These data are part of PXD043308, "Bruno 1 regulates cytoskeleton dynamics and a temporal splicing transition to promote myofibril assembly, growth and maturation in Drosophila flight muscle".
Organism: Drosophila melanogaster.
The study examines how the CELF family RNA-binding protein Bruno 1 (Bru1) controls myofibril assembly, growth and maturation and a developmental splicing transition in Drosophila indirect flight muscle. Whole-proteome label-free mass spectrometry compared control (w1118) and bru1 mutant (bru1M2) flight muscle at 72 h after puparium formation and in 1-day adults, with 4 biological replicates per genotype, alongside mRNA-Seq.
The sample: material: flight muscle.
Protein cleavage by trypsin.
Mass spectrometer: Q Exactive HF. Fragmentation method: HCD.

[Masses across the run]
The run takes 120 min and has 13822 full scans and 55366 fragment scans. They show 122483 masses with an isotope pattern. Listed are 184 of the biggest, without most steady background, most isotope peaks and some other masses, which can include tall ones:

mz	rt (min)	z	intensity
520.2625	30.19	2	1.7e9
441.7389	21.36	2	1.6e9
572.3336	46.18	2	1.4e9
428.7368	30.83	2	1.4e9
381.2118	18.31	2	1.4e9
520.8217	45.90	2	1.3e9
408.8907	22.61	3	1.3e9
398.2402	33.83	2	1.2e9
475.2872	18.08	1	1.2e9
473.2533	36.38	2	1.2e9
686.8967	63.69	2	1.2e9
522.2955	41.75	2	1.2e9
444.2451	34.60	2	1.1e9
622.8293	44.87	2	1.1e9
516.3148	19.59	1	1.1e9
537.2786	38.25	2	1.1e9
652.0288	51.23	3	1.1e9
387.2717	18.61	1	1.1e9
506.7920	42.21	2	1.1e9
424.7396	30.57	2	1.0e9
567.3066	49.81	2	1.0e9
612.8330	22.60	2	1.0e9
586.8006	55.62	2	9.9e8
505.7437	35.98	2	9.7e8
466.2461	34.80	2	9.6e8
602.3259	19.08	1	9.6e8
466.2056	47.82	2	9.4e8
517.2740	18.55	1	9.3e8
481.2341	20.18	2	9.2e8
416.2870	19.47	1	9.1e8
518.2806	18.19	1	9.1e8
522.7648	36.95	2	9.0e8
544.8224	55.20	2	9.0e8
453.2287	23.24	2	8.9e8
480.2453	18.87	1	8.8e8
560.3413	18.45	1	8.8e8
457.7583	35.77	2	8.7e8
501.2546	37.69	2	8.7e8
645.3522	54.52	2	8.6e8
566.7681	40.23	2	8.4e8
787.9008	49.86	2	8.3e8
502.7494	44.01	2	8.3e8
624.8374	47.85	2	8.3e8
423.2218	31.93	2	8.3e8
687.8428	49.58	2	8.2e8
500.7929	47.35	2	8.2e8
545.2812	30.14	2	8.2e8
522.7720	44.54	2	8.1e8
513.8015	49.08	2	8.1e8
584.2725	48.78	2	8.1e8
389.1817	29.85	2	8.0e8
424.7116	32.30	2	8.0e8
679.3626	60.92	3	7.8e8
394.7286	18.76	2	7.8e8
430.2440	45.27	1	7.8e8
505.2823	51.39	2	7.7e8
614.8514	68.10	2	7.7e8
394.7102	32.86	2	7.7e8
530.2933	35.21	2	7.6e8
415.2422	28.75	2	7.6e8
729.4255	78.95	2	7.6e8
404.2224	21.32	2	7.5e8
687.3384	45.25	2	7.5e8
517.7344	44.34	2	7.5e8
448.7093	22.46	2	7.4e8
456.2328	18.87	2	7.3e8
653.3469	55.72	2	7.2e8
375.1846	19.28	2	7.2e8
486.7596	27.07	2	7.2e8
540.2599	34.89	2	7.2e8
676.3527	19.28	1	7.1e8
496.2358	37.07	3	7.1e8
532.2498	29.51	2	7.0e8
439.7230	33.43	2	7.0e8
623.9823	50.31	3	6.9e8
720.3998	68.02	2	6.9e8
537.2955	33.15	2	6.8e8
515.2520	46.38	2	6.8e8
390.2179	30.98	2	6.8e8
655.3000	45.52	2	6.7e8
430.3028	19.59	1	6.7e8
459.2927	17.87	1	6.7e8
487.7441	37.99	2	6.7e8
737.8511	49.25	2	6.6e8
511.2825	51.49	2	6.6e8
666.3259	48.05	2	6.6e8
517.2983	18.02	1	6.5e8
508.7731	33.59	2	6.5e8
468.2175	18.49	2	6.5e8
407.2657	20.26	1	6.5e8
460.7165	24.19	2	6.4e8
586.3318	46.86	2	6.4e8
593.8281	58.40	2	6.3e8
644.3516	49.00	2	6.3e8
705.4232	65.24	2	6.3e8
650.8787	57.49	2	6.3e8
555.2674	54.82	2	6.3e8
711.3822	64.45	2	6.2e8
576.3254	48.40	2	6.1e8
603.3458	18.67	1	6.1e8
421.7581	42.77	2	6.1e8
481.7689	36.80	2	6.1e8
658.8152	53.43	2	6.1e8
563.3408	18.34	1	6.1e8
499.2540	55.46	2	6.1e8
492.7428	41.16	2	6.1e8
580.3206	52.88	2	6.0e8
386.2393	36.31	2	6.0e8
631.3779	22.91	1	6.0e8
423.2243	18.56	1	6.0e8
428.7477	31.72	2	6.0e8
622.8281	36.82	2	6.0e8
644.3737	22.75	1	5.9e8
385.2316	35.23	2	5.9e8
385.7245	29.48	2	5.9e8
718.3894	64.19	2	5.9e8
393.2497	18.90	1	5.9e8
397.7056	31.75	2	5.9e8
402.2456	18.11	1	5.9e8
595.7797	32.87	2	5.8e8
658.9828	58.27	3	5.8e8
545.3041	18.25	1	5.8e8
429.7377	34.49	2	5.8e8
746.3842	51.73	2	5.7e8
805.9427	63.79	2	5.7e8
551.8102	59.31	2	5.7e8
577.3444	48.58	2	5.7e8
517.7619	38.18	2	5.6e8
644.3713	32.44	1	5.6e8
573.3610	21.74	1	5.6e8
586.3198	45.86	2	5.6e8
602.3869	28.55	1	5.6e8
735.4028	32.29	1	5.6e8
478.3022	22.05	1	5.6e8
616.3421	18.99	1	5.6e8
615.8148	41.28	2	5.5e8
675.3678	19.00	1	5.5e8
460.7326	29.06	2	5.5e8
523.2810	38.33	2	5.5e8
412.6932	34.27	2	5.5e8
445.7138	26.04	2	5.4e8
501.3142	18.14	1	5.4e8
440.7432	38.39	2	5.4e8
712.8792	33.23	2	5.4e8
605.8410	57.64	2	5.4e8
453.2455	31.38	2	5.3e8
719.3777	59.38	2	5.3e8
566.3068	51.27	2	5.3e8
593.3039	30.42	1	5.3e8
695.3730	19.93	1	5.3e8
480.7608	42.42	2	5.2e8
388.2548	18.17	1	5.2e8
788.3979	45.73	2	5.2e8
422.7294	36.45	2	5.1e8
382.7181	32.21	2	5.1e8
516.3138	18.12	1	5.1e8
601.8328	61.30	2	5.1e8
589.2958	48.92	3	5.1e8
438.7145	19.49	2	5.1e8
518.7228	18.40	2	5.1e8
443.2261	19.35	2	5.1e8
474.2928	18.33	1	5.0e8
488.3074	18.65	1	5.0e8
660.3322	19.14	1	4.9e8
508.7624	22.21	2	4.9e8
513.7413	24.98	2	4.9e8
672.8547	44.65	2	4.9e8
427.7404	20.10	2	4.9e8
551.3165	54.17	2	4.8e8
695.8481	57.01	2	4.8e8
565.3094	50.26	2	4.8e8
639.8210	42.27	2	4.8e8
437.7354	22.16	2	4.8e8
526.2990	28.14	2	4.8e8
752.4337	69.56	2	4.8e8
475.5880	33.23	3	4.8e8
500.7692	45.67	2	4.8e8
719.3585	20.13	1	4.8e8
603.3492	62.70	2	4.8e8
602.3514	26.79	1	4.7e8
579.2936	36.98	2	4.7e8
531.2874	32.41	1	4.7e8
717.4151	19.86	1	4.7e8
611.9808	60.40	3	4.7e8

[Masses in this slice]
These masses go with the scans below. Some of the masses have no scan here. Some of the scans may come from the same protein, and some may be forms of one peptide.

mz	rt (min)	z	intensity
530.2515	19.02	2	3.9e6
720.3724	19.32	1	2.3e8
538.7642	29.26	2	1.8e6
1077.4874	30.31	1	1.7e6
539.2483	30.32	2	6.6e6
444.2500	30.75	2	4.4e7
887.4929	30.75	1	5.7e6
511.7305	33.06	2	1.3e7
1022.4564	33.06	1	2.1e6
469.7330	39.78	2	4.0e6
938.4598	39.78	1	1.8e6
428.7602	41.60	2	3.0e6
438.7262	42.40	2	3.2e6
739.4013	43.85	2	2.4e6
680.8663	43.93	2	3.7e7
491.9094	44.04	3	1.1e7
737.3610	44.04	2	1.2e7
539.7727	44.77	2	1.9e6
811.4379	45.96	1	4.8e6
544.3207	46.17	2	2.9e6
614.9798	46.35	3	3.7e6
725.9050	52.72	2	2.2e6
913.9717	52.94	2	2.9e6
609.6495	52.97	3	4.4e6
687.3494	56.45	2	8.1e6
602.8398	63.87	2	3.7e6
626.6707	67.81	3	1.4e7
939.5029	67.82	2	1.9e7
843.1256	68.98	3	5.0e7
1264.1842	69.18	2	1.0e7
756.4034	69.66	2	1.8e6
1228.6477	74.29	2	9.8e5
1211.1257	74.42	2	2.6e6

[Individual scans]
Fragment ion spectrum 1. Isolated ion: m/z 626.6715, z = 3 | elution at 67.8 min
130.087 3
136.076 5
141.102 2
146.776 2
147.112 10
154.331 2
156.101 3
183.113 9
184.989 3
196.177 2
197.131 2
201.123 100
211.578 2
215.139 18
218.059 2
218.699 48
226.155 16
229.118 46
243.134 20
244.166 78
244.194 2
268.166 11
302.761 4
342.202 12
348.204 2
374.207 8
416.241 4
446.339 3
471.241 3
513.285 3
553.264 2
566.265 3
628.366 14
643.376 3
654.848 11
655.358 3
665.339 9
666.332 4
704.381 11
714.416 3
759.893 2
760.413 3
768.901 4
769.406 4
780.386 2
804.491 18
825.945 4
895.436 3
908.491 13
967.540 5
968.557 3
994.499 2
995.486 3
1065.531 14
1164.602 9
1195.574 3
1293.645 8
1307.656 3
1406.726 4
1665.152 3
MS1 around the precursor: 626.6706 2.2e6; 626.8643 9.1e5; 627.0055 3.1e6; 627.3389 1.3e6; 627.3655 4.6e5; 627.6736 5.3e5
Peak identities: 147.11 (y1), 244.17 (y2), 643.38 (y6), 714.42 (y7), 908.49 (y9), 654.85 (y13^2), 704.38 (y14^2), 768.90 (y15^2), 229.12 (b2), 342.20 (b3), 471.24 (b4), 1164.60 (b11), 130.09 (y1-NH3), 226.16 (y2-H2O), 759.89 (y15-H2O^2), 201.12 (a2), 215.14 (internal TL), 243.13 (internal LE), 268.17 (internal AVP), 769.41 (y15^2 iso1)
Proposed peptide: DLLEVADTLGHATQAVPK
Probability correct: 0.99

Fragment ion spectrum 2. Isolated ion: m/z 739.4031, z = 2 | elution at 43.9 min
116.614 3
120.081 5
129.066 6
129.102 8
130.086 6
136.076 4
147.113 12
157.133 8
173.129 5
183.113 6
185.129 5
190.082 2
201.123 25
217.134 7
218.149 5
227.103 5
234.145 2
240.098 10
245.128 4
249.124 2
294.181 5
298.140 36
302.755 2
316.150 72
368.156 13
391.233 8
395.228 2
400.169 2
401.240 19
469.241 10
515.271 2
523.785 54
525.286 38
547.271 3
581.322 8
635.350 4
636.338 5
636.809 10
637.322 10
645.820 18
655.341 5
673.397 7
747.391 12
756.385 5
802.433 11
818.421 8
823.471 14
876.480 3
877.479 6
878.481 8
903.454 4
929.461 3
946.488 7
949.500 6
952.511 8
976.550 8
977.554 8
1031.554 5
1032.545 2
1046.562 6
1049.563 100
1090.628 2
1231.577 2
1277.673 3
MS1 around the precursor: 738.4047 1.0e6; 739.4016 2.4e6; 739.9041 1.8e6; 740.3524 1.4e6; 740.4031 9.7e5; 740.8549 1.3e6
Peak identities: 147.11 (y1), 294.18 (y2), 395.23 (y3), 581.32 (y5), 823.47 (y7), 952.51 (y8), 1049.56 (y9), 525.29 (y9^2), 1277.67 (y11), 201.12 (b2), 316.15 (b3), 129.10 (y1-H2O), 130.09 (y1-NH3), 1031.55 (y9-H2O), 1032.55 (y9-NH3), 183.11 (b2-H2O), 298.14 (b3-H2O), 637.32 (b6-H2O), 173.13 (a2), 227.10 (internal PE), 249.12 (internal TF), 469.24 (internal PEGK[+57.0215]), 655.34 (internal PEGK[+57.0215]SV), 120.08 (Imm-F)
Proposed peptide: LSDIPEGK[+57.0215]SVTFK
Probability correct: 0.75

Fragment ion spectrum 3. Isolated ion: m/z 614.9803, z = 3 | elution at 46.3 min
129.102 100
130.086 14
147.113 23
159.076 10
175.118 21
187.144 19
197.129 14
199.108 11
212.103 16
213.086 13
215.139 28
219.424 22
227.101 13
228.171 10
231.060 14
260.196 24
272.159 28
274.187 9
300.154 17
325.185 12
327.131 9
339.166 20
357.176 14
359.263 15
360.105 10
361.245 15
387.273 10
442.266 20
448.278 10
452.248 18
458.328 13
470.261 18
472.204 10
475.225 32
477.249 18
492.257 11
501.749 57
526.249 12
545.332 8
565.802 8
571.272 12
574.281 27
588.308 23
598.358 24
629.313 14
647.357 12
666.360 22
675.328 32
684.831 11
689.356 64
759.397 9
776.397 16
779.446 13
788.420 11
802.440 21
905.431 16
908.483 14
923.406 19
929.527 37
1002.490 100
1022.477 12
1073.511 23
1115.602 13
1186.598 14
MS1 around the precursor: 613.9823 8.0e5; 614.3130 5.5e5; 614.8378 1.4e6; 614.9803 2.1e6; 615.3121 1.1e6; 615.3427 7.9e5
Peak identities: 147.11 (y1), 574.28 (y6), 675.33 (y7), 788.42 (y8), 666.36 (b7), 779.45 (b8), 908.48 (b9), 129.10 (y1-H2O), 130.09 (y1-NH3)
Proposed peptide: TAIHTAAIEM[+15.9949]LTGPDSAK
Probability correct: 0.90

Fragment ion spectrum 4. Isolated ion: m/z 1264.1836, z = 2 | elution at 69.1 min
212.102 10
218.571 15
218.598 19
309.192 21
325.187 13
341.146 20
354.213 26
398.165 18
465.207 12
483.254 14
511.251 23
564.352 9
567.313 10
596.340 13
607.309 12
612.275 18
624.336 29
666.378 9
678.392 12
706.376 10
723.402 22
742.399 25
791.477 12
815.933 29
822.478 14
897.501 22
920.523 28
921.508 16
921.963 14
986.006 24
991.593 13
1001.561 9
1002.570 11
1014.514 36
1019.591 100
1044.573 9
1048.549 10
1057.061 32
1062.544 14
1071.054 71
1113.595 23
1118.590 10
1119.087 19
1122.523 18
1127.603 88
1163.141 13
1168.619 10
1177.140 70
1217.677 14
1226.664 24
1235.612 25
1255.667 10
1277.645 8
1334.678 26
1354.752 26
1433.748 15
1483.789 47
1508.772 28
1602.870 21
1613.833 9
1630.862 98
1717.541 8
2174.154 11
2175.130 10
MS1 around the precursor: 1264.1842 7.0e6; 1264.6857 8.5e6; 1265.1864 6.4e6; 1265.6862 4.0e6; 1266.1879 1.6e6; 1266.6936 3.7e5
Peak identities: 897.50 (y9), 1044.57 (y10), 1508.77 (y14), 2174.15 (y20), 354.21 (b4), 564.35 (b6), 678.39 (b7), 791.48 (b8), 920.52 (b9), 1019.59 (b10), 1217.68 (b12), 1354.75 (b13), 1483.79 (b14), 742.40 (b14^2), 1630.86 (b15), 815.93 (b15^2), 986.01 (b18^2), 1014.51 (b19^2), 1071.05 (b20^2), 1127.60 (b21^2), 1177.14 (b22^2), 1226.66 (b23^2), 1002.57 (b10-NH3), 1613.83 (b15-NH3), 1062.54 (b20-NH3^2), 1118.59 (b21-H2O^2), 1119.09 (b21-NH3^2), 1168.62 (b22-NH3^2), 991.59 (a10), 1602.87 (a15), 1255.67 (prec-NH3^2), 212.10 (internal PN), 325.19 (internal PLN), 341.15 (internal PNE), 398.17 (internal PNEG), 465.21 (internal PTHE), 511.25 (internal PNEGL), 567.31 (internal PLNLE), 612.28 (internal PTHEF), 624.34 (internal PNEGLL), 666.38 (internal PLNLEV)
Proposed peptide: KGPAPLNLEVPTHEFPNEGLLVVG
Probability correct: 0.99

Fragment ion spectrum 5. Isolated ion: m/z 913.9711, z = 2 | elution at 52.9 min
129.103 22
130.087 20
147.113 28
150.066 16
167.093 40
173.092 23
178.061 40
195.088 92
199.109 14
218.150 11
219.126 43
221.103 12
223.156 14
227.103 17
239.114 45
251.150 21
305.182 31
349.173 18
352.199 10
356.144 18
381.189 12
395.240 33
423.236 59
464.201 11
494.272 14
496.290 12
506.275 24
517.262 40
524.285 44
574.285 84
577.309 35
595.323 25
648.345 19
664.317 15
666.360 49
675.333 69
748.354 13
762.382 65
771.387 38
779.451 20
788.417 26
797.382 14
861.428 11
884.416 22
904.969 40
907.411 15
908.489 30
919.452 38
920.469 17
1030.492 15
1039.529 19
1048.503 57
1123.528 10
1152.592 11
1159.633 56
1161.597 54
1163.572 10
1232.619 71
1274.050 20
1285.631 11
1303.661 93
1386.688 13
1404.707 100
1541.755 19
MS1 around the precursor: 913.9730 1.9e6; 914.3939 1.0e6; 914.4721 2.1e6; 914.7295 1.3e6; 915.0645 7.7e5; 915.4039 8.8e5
Compared with scan 3, the neutral mass is about 15.99 Da lighter. The peaks in common include scan 3's b7, b8, b9, y1, y6, y7 and y8.
Peak identities: 147.11 (y1), 218.15 (y2), 305.18 (y3), 517.26 (y5), 574.29 (y6), 675.33 (y7), 788.42 (y8), 919.45 (y9), 1048.50 (y10), 1161.60 (y11), 1232.62 (y12), 1303.66 (y13), 1404.71 (y14), 1541.76 (y15), 771.39 (y15^2), 173.09 (b2), 423.24 (b4), 524.29 (b5), 595.32 (b6), 666.36 (b7), 779.45 (b8), 908.49 (b9), 1039.53 (b10), 129.10 (y1-H2O), 130.09 (y1-NH3), 1030.49 (y10-H2O), 1386.69 (y14-H2O), 762.38 (y15-H2O^2), 506.28 (b5-H2O), 577.31 (b6-H2O), 648.35 (b7-H2O), 395.24 (a4), 496.29 (a5), 904.97 (prec-H2O^2), 221.10 (internal HT-H2O), 223.16 (internal IH-CO), 239.11 (internal HT), 251.15 (internal IH), 352.20 (internal IHT), 381.19 (internal HTAA)
Proposed peptide: TAIHTAAIEMLTGPDSAK
Probability correct: 0.99

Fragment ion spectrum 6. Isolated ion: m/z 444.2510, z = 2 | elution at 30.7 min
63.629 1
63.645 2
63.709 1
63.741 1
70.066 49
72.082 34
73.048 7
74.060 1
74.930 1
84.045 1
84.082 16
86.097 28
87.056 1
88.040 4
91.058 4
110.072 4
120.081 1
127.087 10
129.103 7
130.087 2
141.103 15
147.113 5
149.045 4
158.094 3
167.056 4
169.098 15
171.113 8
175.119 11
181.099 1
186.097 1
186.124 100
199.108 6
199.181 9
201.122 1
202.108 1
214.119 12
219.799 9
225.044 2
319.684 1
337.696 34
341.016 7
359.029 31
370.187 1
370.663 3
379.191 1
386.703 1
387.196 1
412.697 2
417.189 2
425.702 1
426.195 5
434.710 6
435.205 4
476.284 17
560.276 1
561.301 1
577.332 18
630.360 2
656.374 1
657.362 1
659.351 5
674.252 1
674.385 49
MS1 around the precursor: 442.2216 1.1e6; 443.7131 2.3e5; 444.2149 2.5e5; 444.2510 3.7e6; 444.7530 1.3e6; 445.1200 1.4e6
Peak identities: 175.12 (y1), 476.28 (y4), 577.33 (y5), 674.39 (y6), 337.70 (y6^2), 214.12 (b2), 158.09 (y1-NH3), 656.37 (y6-H2O), 657.36 (y6-NH3), 87.06 (a1), 186.12 (a2), 171.11 (internal PT-CO), 181.10 (internal PT-H2O), 199.11 (internal PT), 70.07 (Imm-P), 72.08 (Imm-V), 74.06 (Imm-T), 86.10 (Imm-L/I)
Proposed peptide: NVPTSTLR
Probability correct: 0.95

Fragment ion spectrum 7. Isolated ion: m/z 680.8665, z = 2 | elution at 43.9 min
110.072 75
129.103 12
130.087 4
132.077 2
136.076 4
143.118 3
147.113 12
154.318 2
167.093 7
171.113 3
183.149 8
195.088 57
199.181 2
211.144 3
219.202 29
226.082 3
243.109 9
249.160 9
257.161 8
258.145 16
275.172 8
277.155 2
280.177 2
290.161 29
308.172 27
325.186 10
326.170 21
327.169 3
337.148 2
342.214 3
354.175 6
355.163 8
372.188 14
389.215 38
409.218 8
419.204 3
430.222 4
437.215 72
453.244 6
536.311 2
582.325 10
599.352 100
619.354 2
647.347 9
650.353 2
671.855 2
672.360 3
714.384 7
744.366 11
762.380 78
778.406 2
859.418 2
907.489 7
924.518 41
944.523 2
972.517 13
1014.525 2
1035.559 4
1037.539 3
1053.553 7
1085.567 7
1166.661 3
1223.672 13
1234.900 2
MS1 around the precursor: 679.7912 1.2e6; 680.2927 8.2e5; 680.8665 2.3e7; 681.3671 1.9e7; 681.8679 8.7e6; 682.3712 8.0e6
Peak identities: 147.11 (y1), 275.17 (y2), 389.22 (y3), 599.35 (y5), 714.38 (y6), 924.52 (y8), 1053.55 (y9), 1223.67 (y11), 195.09 (b2), 308.17 (b3), 437.22 (b4), 647.35 (b6), 762.38 (b7), 430.22 (b8^2), 972.52 (b9), 129.10 (y1-H2O), 130.09 (y1-NH3), 257.16 (y2-H2O), 258.15 (y2-NH3), 372.19 (y3-NH3), 582.33 (y5-NH3), 907.49 (y8-NH3), 1035.56 (y9-H2O), 290.16 (b3-H2O), 419.20 (b4-H2O), 744.37 (b7-H2O), 167.09 (a2), 280.18 (a3), 409.22 (a4), 619.35 (a6), 944.52 (a9), 671.86 (prec-H2O^2), 672.36 (prec-NH3^2), 143.12 (internal GL-CO), 171.11 (internal GL), 183.15 (internal PL-CO), 211.14 (internal PL), 243.11 (internal NQ), 325.19 (internal PIN), 326.17 (internal PLD), 453.24 (internal PINQ), 536.31 (internal PLDPI), 650.35 (internal PLDPIN), 110.07 (Imm-H)
Proposed peptide: HGLEPLDPINQK
Probability correct: 0.99

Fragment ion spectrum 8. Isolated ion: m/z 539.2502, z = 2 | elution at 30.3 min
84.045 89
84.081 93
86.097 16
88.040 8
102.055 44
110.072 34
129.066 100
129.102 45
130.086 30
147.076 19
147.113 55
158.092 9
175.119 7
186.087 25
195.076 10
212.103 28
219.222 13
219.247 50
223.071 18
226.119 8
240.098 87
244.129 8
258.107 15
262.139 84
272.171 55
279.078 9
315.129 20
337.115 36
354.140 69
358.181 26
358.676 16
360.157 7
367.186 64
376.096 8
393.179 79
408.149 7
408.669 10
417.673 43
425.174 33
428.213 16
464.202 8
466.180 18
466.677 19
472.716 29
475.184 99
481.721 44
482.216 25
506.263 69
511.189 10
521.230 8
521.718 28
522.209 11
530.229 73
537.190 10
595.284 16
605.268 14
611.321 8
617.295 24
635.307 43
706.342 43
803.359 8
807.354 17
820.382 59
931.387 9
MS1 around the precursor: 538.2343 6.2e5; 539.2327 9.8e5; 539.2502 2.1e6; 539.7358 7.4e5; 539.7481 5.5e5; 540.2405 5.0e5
Peak identities: 147.11 (y1), 262.14 (y2), 393.18 (y3), 506.26 (y4), 635.31 (y5), 706.34 (y6), 820.38 (y7), 258.11 (b2), 931.39 (b8), 129.10 (y1-H2O), 130.09 (y1-NH3), 244.13 (y2-H2O), 617.30 (y5-H2O), 803.36 (y7-NH3), 240.10 (b2-H2O), 354.14 (b3-H2O), 425.17 (b4-H2O), 102.06 (a1), 315.13 (internal NAE), 360.16 (internal LMD), 428.21 (internal NAEL), 84.05 (Imm-E-H2O), 84.08 (Imm-K-NH3), 86.10 (Imm-L/I), 88.04 (Imm-D)
Proposed peptide: EQNAELMDK
Probability correct: 0.99

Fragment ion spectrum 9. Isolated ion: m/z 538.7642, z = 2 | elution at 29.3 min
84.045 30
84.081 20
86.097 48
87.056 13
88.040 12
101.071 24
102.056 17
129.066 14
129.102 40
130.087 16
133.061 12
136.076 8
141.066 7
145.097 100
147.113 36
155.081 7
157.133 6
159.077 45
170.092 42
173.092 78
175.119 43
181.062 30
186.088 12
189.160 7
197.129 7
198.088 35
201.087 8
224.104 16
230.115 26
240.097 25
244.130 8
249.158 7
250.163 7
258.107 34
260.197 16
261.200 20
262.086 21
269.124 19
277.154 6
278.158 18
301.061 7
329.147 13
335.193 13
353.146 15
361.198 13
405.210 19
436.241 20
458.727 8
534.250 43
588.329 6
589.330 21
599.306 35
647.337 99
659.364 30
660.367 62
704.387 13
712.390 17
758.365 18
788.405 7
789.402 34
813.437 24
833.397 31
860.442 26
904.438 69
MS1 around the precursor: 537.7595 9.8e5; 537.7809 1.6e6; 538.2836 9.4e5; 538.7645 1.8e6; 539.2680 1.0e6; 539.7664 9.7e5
Peak identities: 175.12 (y1), 405.21 (y3), 534.25 (y4), 647.34 (y5), 833.40 (y6), 904.44 (y7), 173.09 (b2), 244.13 (b3), 155.08 (b2-H2O), 145.10 (a2), 329.15 (internal AAE[+57.0215]), 84.05 (Imm-E-H2O), 86.10 (Imm-L/I), 102.06 (Imm-E)
Proposed peptide: TAAE[+57.0215]IETER
Probability correct: 0.90

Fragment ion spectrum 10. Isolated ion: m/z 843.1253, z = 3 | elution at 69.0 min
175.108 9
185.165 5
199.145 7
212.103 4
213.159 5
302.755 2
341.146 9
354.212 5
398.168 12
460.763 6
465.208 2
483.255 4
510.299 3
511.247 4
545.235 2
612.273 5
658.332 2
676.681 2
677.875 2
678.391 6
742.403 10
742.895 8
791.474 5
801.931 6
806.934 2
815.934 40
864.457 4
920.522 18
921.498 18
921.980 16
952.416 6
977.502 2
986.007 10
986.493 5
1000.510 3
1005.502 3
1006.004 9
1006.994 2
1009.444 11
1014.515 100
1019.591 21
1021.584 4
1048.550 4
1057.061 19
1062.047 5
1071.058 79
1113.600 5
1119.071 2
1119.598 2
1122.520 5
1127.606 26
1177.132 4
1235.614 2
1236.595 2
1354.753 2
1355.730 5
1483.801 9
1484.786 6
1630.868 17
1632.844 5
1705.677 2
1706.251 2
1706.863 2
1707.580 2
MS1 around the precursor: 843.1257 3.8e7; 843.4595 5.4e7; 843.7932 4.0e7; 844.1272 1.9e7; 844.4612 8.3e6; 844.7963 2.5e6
Same neutral mass as scan 4, at another charge and at about the same time. The peaks in common include that scan's b14^2, b15, b15^2, b18^2, b19^2, b20^2, b21^2 and b22^2.
Peak identities: 175.11 (y2), 354.21 (b4), 678.39 (b7), 791.47 (b8), 920.52 (b9), 460.76 (b9^2), 1019.59 (b10), 510.30 (b10^2), 1354.75 (b13), 677.88 (b13^2), 1483.80 (b14), 742.40 (b14^2), 1630.87 (b15), 815.93 (b15^2), 864.46 (b16^2), 921.50 (b17^2), 986.01 (b18^2), 1014.52 (b19^2), 1071.06 (b20^2), 1127.61 (b21^2), 1177.13 (b22^2), 806.93 (b15-H2O^2), 977.50 (b18-NH3^2), 1005.50 (b19-H2O^2), 1006.00 (b19-NH3^2), 1062.05 (b20-H2O^2), 1119.07 (b21-NH3^2), 185.17 (internal LV-CO), 199.15 (internal VV), 212.10 (internal PN), 213.16 (internal LV), 341.15 (internal PNE), 398.17 (internal PNEG), 465.21 (internal PTHE)
Proposed peptide: KGPAPLNLEVPTHEFPNEGLLVVG
Probability correct: 0.99

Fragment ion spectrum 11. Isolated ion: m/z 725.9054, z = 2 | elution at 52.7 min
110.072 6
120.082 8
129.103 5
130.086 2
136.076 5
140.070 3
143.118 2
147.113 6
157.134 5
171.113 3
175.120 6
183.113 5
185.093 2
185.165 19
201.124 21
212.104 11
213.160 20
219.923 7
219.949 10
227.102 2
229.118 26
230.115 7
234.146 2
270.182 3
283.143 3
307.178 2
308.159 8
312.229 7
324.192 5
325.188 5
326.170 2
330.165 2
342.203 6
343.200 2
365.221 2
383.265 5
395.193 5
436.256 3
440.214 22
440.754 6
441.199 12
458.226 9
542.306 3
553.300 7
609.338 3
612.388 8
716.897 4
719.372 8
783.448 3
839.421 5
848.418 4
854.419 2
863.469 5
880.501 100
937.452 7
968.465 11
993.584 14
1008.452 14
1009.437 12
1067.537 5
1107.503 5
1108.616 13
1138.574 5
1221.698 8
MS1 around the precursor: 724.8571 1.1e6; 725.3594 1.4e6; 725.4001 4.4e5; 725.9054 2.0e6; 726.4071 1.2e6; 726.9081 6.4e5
Peak identities: 175.12 (y1), 612.39 (y5), 783.45 (y7), 880.50 (y8), 440.75 (y8^2), 993.58 (y9), 1108.62 (y10), 1221.70 (y11), 230.12 (b2), 343.20 (b3), 458.23 (b4), 839.42 (b8), 863.47 (y8-NH3), 212.10 (b2-H2O), 325.19 (b3-H2O), 326.17 (b3-NH3), 440.21 (b4-H2O), 441.20 (b4-NH3), 553.30 (b5-H2O), 716.90 (prec-H2O^2), 185.17 (internal IV-CO), 213.16 (internal IV), 330.17 (internal TID)
Proposed peptide: QTIDIPGNPQIVR
Probability correct: 0.99
Probably mixed in: EVLVC[+57.0215]EGPEAFAK [z=2] - 147.11 (y1), 229.12 (b2), 342.20 (b3), 365.22 (y3), 436.26 (y4), 719.37 (y7), 848.42 (y8), 1008.45 (y9)

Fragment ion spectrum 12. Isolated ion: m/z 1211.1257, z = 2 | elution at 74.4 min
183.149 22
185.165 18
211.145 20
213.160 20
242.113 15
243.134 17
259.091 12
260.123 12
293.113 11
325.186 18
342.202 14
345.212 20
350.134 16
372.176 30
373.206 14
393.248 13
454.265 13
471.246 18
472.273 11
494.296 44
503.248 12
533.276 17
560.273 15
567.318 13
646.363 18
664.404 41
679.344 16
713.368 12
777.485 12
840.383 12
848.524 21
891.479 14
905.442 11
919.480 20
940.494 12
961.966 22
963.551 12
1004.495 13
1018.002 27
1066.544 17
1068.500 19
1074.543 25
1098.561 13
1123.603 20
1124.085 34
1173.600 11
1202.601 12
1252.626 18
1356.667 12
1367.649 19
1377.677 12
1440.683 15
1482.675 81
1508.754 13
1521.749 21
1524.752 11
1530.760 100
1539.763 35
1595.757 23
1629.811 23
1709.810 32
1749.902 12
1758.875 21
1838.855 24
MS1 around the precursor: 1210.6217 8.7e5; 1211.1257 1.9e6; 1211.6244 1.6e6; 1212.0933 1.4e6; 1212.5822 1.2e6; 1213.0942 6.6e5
Peak identities: 919.48 (y9), 1066.54 (y10), 1530.76 (y14), 1629.81 (y15), 1758.88 (y16), 1098.56 (y20^2), 891.48 (b9), 1018.00 (b19^2), 1074.54 (b20^2), 1124.09 (b21^2), 1173.60 (b22^2), 533.28 (b6-NH3), 646.36 (b7-NH3), 1202.60 (prec-NH3^2), 325.19 (internal PLN), 342.20 (internal LEV)
Proposed peptide: GPAPLNLEVPTHEFPNEGLLVVG with a sodium ion in place of a proton (+21.982 Da) (unlocalised)
Probability correct: 0.40

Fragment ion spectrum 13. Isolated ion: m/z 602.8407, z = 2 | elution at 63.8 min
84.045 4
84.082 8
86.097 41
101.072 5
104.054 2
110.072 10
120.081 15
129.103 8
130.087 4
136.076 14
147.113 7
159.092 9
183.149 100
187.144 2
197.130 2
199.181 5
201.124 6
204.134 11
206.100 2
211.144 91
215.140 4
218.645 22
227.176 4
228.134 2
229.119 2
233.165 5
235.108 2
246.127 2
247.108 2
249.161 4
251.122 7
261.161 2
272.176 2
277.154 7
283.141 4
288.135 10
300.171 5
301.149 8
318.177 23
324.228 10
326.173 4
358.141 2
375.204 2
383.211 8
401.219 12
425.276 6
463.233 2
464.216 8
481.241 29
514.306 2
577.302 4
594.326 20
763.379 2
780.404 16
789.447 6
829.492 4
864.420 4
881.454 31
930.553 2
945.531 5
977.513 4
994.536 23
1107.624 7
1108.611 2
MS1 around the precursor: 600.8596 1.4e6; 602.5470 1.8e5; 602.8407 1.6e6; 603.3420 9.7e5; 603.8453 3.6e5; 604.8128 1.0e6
Peak identities: 147.11 (y1), 204.13 (y2), 318.18 (y3), 481.24 (y4), 594.33 (y5), 780.40 (y6), 881.45 (y7), 994.54 (y8), 1107.62 (y9), 211.14 (b2), 324.23 (b3), 425.28 (b4), 129.10 (y1-H2O), 130.09 (y1-NH3), 301.15 (y3-NH3), 463.23 (y4-H2O), 464.22 (y4-NH3), 577.30 (y5-NH3), 763.38 (y6-NH3), 864.42 (y7-NH3), 977.51 (y8-NH3), 183.15 (a2), 187.14 (internal IT-CO), 197.13 (internal IT-H2O), 199.18 (internal LI-CO), 215.14 (internal IT), 227.18 (internal LI), 249.16 (internal LY-CO), 272.18 (internal WL-CO), 277.15 (internal LY), 288.14 (internal TW), 300.17 (internal WL), 383.21 (internal ITW-H2O), 401.22 (internal ITW), 514.31 (internal LITW), 84.08 (Imm-K-NH3), 86.10 (Imm-L/I), 136.08 (Imm-Y), 159.09 (Imm-W)
Proposed peptide: PLITWLYNGK
Probability correct: 0.90

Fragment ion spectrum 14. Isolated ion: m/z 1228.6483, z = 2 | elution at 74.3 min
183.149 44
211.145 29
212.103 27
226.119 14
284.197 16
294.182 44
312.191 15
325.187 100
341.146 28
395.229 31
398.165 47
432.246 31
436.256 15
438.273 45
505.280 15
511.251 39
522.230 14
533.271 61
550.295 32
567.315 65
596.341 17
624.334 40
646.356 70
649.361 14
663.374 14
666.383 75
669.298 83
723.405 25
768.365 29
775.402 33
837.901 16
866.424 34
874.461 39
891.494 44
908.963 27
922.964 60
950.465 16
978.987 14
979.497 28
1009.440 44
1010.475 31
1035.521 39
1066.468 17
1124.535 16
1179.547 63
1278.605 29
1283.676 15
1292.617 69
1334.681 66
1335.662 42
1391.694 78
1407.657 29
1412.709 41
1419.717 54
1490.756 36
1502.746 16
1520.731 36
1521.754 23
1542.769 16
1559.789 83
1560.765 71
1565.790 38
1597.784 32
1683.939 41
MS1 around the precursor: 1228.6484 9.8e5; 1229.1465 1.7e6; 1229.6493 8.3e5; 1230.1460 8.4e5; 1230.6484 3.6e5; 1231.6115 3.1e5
Relative to scan 4, the neutral mass is about 71.07 Da lighter. Moved by the same mass, divided by the ion's charge: that scan's b13 to 1283.68 (b12 here), b14 to 1412.71 (b13 here), b15 to 1559.79 (b14 here), b18^2 to 950.47 (b17^2 here), b19^2 to 978.99 (b18^2 here).
Peak identities: 1565.79 (y14), 226.12 (b3), 436.26 (b5), 550.30 (b6), 891.49 (b9), 1283.68 (b12), 1412.71 (b13), 1559.79 (b14), 950.47 (b17^2), 978.99 (b18^2), 1035.52 (b19^2), 533.27 (b6-NH3), 646.36 (b7-NH3), 775.40 (b8-NH3), 874.46 (b9-NH3), 1542.77 (b14-NH3), 284.20 (internal GLL), 325.19 (internal PLN), 341.15 (internal PNE), 398.17 (internal PNEG), 438.27 (internal PLNL), 511.25 (internal PNEGL), 522.23 (internal PTH[+57.0215]E), 567.32 (internal PLNLE), 624.33 (internal PNEGLL), 666.38 (internal PLNLEV), 669.30 (internal PTH[+57.0215]EF), 979.50 (b18^2 iso1)
Proposed peptide: GPAPLNLEVPTH[+57.0215]EFPNEGLLVVG
Probability correct: 0.70

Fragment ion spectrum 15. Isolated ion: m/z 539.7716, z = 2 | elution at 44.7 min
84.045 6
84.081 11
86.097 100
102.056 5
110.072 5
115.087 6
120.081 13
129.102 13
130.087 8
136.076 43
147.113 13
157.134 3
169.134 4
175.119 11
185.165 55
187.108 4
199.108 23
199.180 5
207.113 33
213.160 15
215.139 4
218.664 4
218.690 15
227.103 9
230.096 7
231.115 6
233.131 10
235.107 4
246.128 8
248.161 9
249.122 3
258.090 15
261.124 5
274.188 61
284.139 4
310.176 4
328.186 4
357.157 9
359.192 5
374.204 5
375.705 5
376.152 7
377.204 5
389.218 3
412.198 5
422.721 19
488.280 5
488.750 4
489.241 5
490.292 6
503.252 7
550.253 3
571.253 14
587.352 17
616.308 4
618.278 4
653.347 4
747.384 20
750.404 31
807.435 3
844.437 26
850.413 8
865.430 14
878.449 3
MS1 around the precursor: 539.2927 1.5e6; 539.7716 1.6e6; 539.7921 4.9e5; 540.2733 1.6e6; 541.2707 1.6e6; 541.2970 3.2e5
Peak identities: 175.12 (y1), 274.19 (y2), 389.22 (y3), 488.28 (y4), 587.35 (y5), 747.38 (y6), 844.44 (y7), 422.72 (y7^2), 235.11 (b2), 207.11 (a2), 357.16 (internal PC[+57.0215]V), 571.25 (internal PC[+57.0215]VVD), 136.08 (Imm-Y)
Proposed peptide: AYPC[+57.0215]VVDVR
Probability correct: 0.99

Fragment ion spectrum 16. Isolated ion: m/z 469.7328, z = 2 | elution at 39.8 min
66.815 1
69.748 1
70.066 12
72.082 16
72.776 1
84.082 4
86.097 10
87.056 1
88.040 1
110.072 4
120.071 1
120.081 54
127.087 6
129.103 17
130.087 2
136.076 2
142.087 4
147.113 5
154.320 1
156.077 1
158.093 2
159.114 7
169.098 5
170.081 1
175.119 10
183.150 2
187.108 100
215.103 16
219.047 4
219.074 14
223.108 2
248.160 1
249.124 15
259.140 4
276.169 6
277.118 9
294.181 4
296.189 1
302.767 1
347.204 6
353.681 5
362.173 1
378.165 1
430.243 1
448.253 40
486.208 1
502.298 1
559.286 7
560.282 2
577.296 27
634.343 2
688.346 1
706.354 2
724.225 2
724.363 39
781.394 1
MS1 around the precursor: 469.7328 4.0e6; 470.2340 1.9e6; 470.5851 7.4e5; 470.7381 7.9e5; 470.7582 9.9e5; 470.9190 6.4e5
Peak identities: 175.12 (y1), 276.17 (y2), 347.20 (y3), 448.25 (y4), 577.30 (y5), 724.36 (y6), 215.10 (b2), 362.17 (b3), 158.09 (y1-NH3), 259.14 (y2-NH3), 430.24 (y4-H2O), 559.29 (y5-H2O), 706.35 (y6-H2O), 353.68 (y6-H2O^2), 88.04 (a1), 187.11 (a2), 249.12 (internal FE-CO), 277.12 (internal FE), 378.17 (internal FET), 72.08 (Imm-V), 120.08 (Imm-F)
Proposed peptide: DVFETATR
Probability correct: 0.99

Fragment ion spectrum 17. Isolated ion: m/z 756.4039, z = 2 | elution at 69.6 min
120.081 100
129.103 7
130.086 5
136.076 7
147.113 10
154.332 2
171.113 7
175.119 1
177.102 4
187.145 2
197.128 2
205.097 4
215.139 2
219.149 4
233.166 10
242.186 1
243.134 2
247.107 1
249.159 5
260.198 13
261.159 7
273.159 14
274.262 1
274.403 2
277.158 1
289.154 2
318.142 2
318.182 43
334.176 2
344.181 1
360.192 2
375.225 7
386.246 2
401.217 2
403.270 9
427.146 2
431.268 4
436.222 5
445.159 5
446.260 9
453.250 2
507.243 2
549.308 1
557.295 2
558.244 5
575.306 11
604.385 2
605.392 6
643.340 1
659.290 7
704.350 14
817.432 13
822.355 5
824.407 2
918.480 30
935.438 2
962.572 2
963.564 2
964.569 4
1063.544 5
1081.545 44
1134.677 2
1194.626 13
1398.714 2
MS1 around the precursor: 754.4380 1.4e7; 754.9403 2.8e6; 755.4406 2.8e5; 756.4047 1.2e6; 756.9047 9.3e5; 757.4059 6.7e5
Peak identities: 147.11 (y1), 260.20 (y2), 375.23 (y3), 446.26 (y4), 575.31 (y5), 704.35 (y6), 817.43 (y7), 918.48 (y8), 1081.55 (y9), 1194.63 (y10), 1398.71 (y12), 171.11 (b2), 318.18 (b3), 431.27 (b4), 129.10 (y1-H2O), 130.09 (y1-NH3), 242.19 (y2-H2O), 557.30 (y5-H2O), 403.27 (a4), 177.10 (internal GF-CO), 187.15 (internal TL-CO), 197.13 (internal TL-H2O), 205.10 (internal GF), 215.14 (internal TL), 233.17 (internal FL-CO), 243.13 (internal LE), 261.16 (internal FL), 344.18 (internal TLE), 445.16 (internal EEAD), 507.24 (internal YTLE), 120.08 (Imm-F), 136.08 (Imm-Y)
Proposed peptide: LGFLYTLEEADIK
Probability correct: 0.99

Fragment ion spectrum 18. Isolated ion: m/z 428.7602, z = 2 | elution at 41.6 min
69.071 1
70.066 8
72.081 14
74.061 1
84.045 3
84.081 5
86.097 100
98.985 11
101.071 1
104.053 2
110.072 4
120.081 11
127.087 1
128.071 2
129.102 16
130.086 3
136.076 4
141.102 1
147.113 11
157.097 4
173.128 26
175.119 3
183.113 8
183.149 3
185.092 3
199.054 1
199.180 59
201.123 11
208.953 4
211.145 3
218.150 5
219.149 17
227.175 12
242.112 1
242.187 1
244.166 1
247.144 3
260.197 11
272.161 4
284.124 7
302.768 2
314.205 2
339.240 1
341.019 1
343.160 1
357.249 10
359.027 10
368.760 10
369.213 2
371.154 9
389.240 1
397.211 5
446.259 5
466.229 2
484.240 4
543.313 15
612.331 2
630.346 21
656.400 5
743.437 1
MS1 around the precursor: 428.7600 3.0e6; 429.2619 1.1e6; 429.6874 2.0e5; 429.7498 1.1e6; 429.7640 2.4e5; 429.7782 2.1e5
Peak identities: 147.11 (y1), 260.20 (y2), 389.24 (y3), 446.26 (y4), 543.31 (y5), 272.16 (y5^2), 630.35 (y6), 743.44 (y7), 227.18 (b2), 314.21 (b3), 129.10 (y1-H2O), 130.09 (y1-NH3), 242.19 (y2-H2O), 612.33 (y6-H2O), 199.18 (a2), 157.10 (internal SP-CO), 173.13 (internal IS-CO), 183.11 (internal IS-H2O), 185.09 (internal SP), 201.12 (internal IS), 242.11 (internal SPG), 284.12 (internal PGE), 371.15 (internal SPGE), 397.21 (internal PGEL), 70.07 (Imm-P), 84.05 (Imm-E-H2O), 84.08 (Imm-K-NH3), 86.10 (Imm-L/I)
Proposed peptide: LISPGELK
Probability correct: 0.99

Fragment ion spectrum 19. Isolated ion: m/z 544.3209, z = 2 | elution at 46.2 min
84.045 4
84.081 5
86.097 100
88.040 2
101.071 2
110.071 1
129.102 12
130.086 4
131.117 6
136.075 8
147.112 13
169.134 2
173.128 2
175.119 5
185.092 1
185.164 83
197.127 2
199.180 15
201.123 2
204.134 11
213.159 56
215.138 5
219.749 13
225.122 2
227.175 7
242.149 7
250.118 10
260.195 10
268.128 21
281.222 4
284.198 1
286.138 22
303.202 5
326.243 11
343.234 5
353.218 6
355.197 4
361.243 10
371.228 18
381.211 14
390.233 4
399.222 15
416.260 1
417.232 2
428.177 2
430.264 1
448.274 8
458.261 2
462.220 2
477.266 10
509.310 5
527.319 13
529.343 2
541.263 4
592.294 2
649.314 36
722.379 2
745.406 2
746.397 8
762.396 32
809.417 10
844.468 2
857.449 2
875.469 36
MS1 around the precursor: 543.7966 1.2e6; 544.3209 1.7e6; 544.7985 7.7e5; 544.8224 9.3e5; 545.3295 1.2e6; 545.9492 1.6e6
Peak identities: 147.11 (y1), 204.13 (y2), 303.20 (y3), 390.23 (y4), 477.27 (y5), 592.29 (y6), 649.31 (y7), 762.40 (y8), 213.16 (b2), 326.24 (b3), 129.10 (y1-H2O), 130.09 (y1-NH3), 185.16 (a2), 199.18 (internal II-CO), 227.18 (internal II), 284.20 (internal ILG), 286.14 (internal LGD), 399.22 (internal ILGD), 84.08 (Imm-K-NH3), 86.10 (Imm-L/I), 88.04 (Imm-D)
Proposed peptide: VIILGDSSVGK
Probability correct: 0.99

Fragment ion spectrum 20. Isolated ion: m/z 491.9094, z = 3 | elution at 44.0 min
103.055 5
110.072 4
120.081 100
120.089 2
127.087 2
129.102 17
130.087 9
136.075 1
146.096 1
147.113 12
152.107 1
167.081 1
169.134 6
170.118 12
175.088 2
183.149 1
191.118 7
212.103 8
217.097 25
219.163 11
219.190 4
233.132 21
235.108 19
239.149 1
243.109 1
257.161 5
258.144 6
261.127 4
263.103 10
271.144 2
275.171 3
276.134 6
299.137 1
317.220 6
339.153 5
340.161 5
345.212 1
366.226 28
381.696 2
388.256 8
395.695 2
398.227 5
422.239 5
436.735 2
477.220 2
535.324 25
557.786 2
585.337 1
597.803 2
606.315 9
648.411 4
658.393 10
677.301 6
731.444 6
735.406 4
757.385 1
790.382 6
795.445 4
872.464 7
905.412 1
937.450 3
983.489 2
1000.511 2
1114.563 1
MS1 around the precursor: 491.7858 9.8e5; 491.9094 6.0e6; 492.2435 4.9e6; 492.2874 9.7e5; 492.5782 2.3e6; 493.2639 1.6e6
Peak identities: 147.11 (y1), 275.17 (y2), 422.24 (y3), 535.32 (y4), 735.41 (y6), 872.46 (y7), 436.74 (y7^2), 1114.56 (y9), 557.79 (y9^2), 606.32 (y10^2), 263.10 (b2), 129.10 (y1-H2O), 130.09 (y1-NH3), 257.16 (y2-H2O), 258.14 (y2-NH3), 983.49 (y8-NH3), 597.80 (y10-NH3^2), 235.11 (a2), 212.10 (internal PN), 243.11 (internal NQ), 276.13 (internal FQ), 340.16 (internal PNQ), 477.22 (internal PNQH), 677.30 (internal PNQHEA), 110.07 (Imm-H), 120.08 (Imm-F)
Proposed peptide: FDPNQHEALFQK
Probability correct: 0.99

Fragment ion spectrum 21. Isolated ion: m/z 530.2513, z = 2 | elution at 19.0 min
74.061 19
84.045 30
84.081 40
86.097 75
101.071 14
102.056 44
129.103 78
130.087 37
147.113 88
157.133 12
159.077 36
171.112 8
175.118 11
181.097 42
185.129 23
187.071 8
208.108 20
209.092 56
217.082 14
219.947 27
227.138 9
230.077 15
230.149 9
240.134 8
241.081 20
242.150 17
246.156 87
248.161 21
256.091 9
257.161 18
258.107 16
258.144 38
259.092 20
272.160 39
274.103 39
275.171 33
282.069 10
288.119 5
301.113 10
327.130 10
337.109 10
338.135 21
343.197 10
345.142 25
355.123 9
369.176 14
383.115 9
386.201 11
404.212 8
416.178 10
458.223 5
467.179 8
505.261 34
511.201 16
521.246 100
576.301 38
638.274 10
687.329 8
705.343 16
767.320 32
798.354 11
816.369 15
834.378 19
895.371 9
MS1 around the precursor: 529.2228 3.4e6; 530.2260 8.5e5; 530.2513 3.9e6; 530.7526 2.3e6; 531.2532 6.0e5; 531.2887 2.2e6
Peak identities: 147.11 (y1), 275.17 (y2), 404.21 (y3), 505.26 (y4), 576.30 (y5), 705.34 (y6), 834.38 (y7), 129.10 (y1-H2O), 130.09 (y1-NH3), 257.16 (y2-H2O), 258.14 (y2-NH3), 386.20 (y3-H2O), 687.33 (y6-H2O), 816.37 (y7-H2O), 208.11 (b2-H2O), 209.09 (b2-NH3), 338.14 (b3-NH3), 467.18 (b4-NH3), 638.27 (b6-H2O), 767.32 (b7-H2O), 895.37 (b8-H2O), 101.07 (a1), 521.25 (prec-H2O^2), 74.06 (Imm-T), 84.05 (Imm-E-H2O), 84.08 (Imm-K-NH3), 102.06 (Imm-E)
Proposed peptide: QPEEATEQK
Probability correct: 0.99

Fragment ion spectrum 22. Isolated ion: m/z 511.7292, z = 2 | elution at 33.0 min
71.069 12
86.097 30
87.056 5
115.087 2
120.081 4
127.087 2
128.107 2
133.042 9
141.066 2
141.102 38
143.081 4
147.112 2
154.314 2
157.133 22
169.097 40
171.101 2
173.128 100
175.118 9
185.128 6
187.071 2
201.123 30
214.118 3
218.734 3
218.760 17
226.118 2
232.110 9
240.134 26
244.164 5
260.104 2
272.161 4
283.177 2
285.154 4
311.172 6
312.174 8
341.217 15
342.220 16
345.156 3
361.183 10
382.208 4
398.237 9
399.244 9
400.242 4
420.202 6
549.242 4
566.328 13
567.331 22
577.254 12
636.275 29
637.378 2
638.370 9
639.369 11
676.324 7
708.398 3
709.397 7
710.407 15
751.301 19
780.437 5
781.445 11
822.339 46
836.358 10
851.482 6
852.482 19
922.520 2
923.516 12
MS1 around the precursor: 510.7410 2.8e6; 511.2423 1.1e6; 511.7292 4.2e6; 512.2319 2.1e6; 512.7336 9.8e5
Peak identities: 175.12 (y1), 420.20 (y3), 549.24 (y4), 636.28 (y5), 751.30 (y6), 822.34 (y7), 201.12 (b2), 272.16 (b3), 173.13 (a2), 244.16 (a3), 86.10 (Imm-L/I), 87.06 (Imm-N)
Proposed peptide: SLADSENMR
Probability correct: 0.90
Probably mixed in: AIC[+57.0215]VTDGER [z=2] - 185.13 (b2), 345.16 (b3), 361.18 (y3), 577.25 (y5), 676.32 (y6), 836.36 (y7)

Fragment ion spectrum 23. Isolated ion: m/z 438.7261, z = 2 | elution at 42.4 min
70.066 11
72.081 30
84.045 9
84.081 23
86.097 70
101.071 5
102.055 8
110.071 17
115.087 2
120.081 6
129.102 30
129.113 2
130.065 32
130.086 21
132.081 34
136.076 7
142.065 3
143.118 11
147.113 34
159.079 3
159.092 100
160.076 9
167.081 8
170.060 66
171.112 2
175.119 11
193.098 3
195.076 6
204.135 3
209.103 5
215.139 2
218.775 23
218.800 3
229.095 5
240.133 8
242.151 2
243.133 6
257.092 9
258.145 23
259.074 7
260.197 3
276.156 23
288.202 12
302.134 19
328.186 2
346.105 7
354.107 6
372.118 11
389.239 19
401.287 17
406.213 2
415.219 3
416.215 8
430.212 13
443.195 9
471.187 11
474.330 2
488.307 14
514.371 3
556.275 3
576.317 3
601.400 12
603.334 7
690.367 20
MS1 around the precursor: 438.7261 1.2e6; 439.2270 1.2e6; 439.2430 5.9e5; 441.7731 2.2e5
Peak identities: 147.11 (y1), 276.16 (y2), 389.24 (y3), 488.31 (y4), 603.33 (y5), 690.37 (y6), 129.10 (y1-H2O), 130.09 (y1-NH3), 258.15 (y2-H2O), 430.21 (prec-NH3^2), 215.14 (internal LE-CO), 243.13 (internal LE), 302.13 (internal SDV), 328.19 (internal DVL), 415.22 (internal SDVL), 72.08 (Imm-V), 84.05 (Imm-E-H2O), 84.08 (Imm-K-NH3), 86.10 (Imm-L/I), 102.06 (Imm-E), 159.09 (Imm-W)
Proposed peptide: WSDVLEK
Probability correct: 0.99

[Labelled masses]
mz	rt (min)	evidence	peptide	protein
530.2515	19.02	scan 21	QPEEATEQK	Roe1
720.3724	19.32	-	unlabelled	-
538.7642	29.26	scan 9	TAAE[+57.0215]IETER	RFeSP
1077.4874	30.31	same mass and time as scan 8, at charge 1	EQNAELMDK	Roe1
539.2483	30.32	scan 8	EQNAELMDK	Roe1
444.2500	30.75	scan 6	NVPTSTLR	RFeSP
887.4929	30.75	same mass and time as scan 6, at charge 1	NVPTSTLR	RFeSP
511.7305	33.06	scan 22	SLADSENMR	Roe1
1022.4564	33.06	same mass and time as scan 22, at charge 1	SLADSENMR	Roe1
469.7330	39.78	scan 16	DVFETATR	Rho1
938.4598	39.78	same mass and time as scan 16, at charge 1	DVFETATR	Rho1
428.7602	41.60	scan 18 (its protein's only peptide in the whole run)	LISPGELK	MFS14 (rests on one peptide)
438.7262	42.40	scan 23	WSDVLEK	Mipp1
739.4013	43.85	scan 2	LSDIPEGK[+57.0215]SVTFK (uncertain)	RFeSP, if the peptide is right
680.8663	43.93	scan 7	HGLEPLDPINQK	Roe1
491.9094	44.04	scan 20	FDPNQHEALFQK	Roe1
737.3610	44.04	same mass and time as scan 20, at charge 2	FDPNQHEALFQK	Roe1
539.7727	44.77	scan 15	AYPC[+57.0215]VVDVR	Hsdl2
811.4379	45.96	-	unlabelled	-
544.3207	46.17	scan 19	VIILGDSSVGK	Rab7
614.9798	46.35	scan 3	TAIHTAAIEM[+15.9949]LTGPDSAK	Hsdl2
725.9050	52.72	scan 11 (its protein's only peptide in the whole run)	QTIDIPGNPQIVR	CG9338 (rests on one peptide)
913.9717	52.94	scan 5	TAIHTAAIEMLTGPDSAK	Hsdl2
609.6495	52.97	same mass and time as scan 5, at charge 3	TAIHTAAIEMLTGPDSAK	Hsdl2
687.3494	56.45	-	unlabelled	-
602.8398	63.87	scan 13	PLITWLYNGK	Bent, isoform I (L0MN91)
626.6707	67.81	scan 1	DLLEVADTLGHATQAVPK	Roe1
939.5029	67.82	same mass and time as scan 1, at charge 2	DLLEVADTLGHATQAVPK	Roe1
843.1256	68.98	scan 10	KGPAPLNLEVPTHEFPNEGLLVVG	RFeSP
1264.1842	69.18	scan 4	KGPAPLNLEVPTHEFPNEGLLVVG	RFeSP
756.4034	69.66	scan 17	LGFLYTLEEADIK	Mipp1
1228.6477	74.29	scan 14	GPAPLNLEVPTH[+57.0215]EFPNEGLLVVG (uncertain)	RFeSP, if the peptide is right
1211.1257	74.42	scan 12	GPAPLNLEVPTHEFPNEGLLVVG with a sodium ion in place of a proton (+21.982 Da) (unlocalised) (only a guess)	RFeSP, if the peptide is right

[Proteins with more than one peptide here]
- Scans 1, 7, 8, 20, 21 and 22: 6 peptides of GrpE protein homolog, mitochondrial (Roe1, P48604). These scans cover residues 39-47, 67-75, 79-87, 108-125 and 155-178 of its 213 residues.
- Scans 3, 5 and 15: 2 peptides of Hydroxysteroid dehydrogenase-like protein 2 (Hsdl2, Q9VB10). These scans cover residues 67-75 and 199-216 of its 412 residues.
- Scans 4, 6, 9 and 10: 3 peptides of Cytochrome b-c1 complex subunit Rieske, mitochondrial (RFeSP, Q9VQ29). These scans cover residues 136-152 and 207-230 of its 230 residues. Scans 2, 12 and 14 may belong here too.
- Scans 17 and 23: 2 peptides of Multiple inositol polyphosphate phosphatase 1 (Mipp1, Q9VV72). These scans cover residues 244-256 and 418-424 of its 467 residues.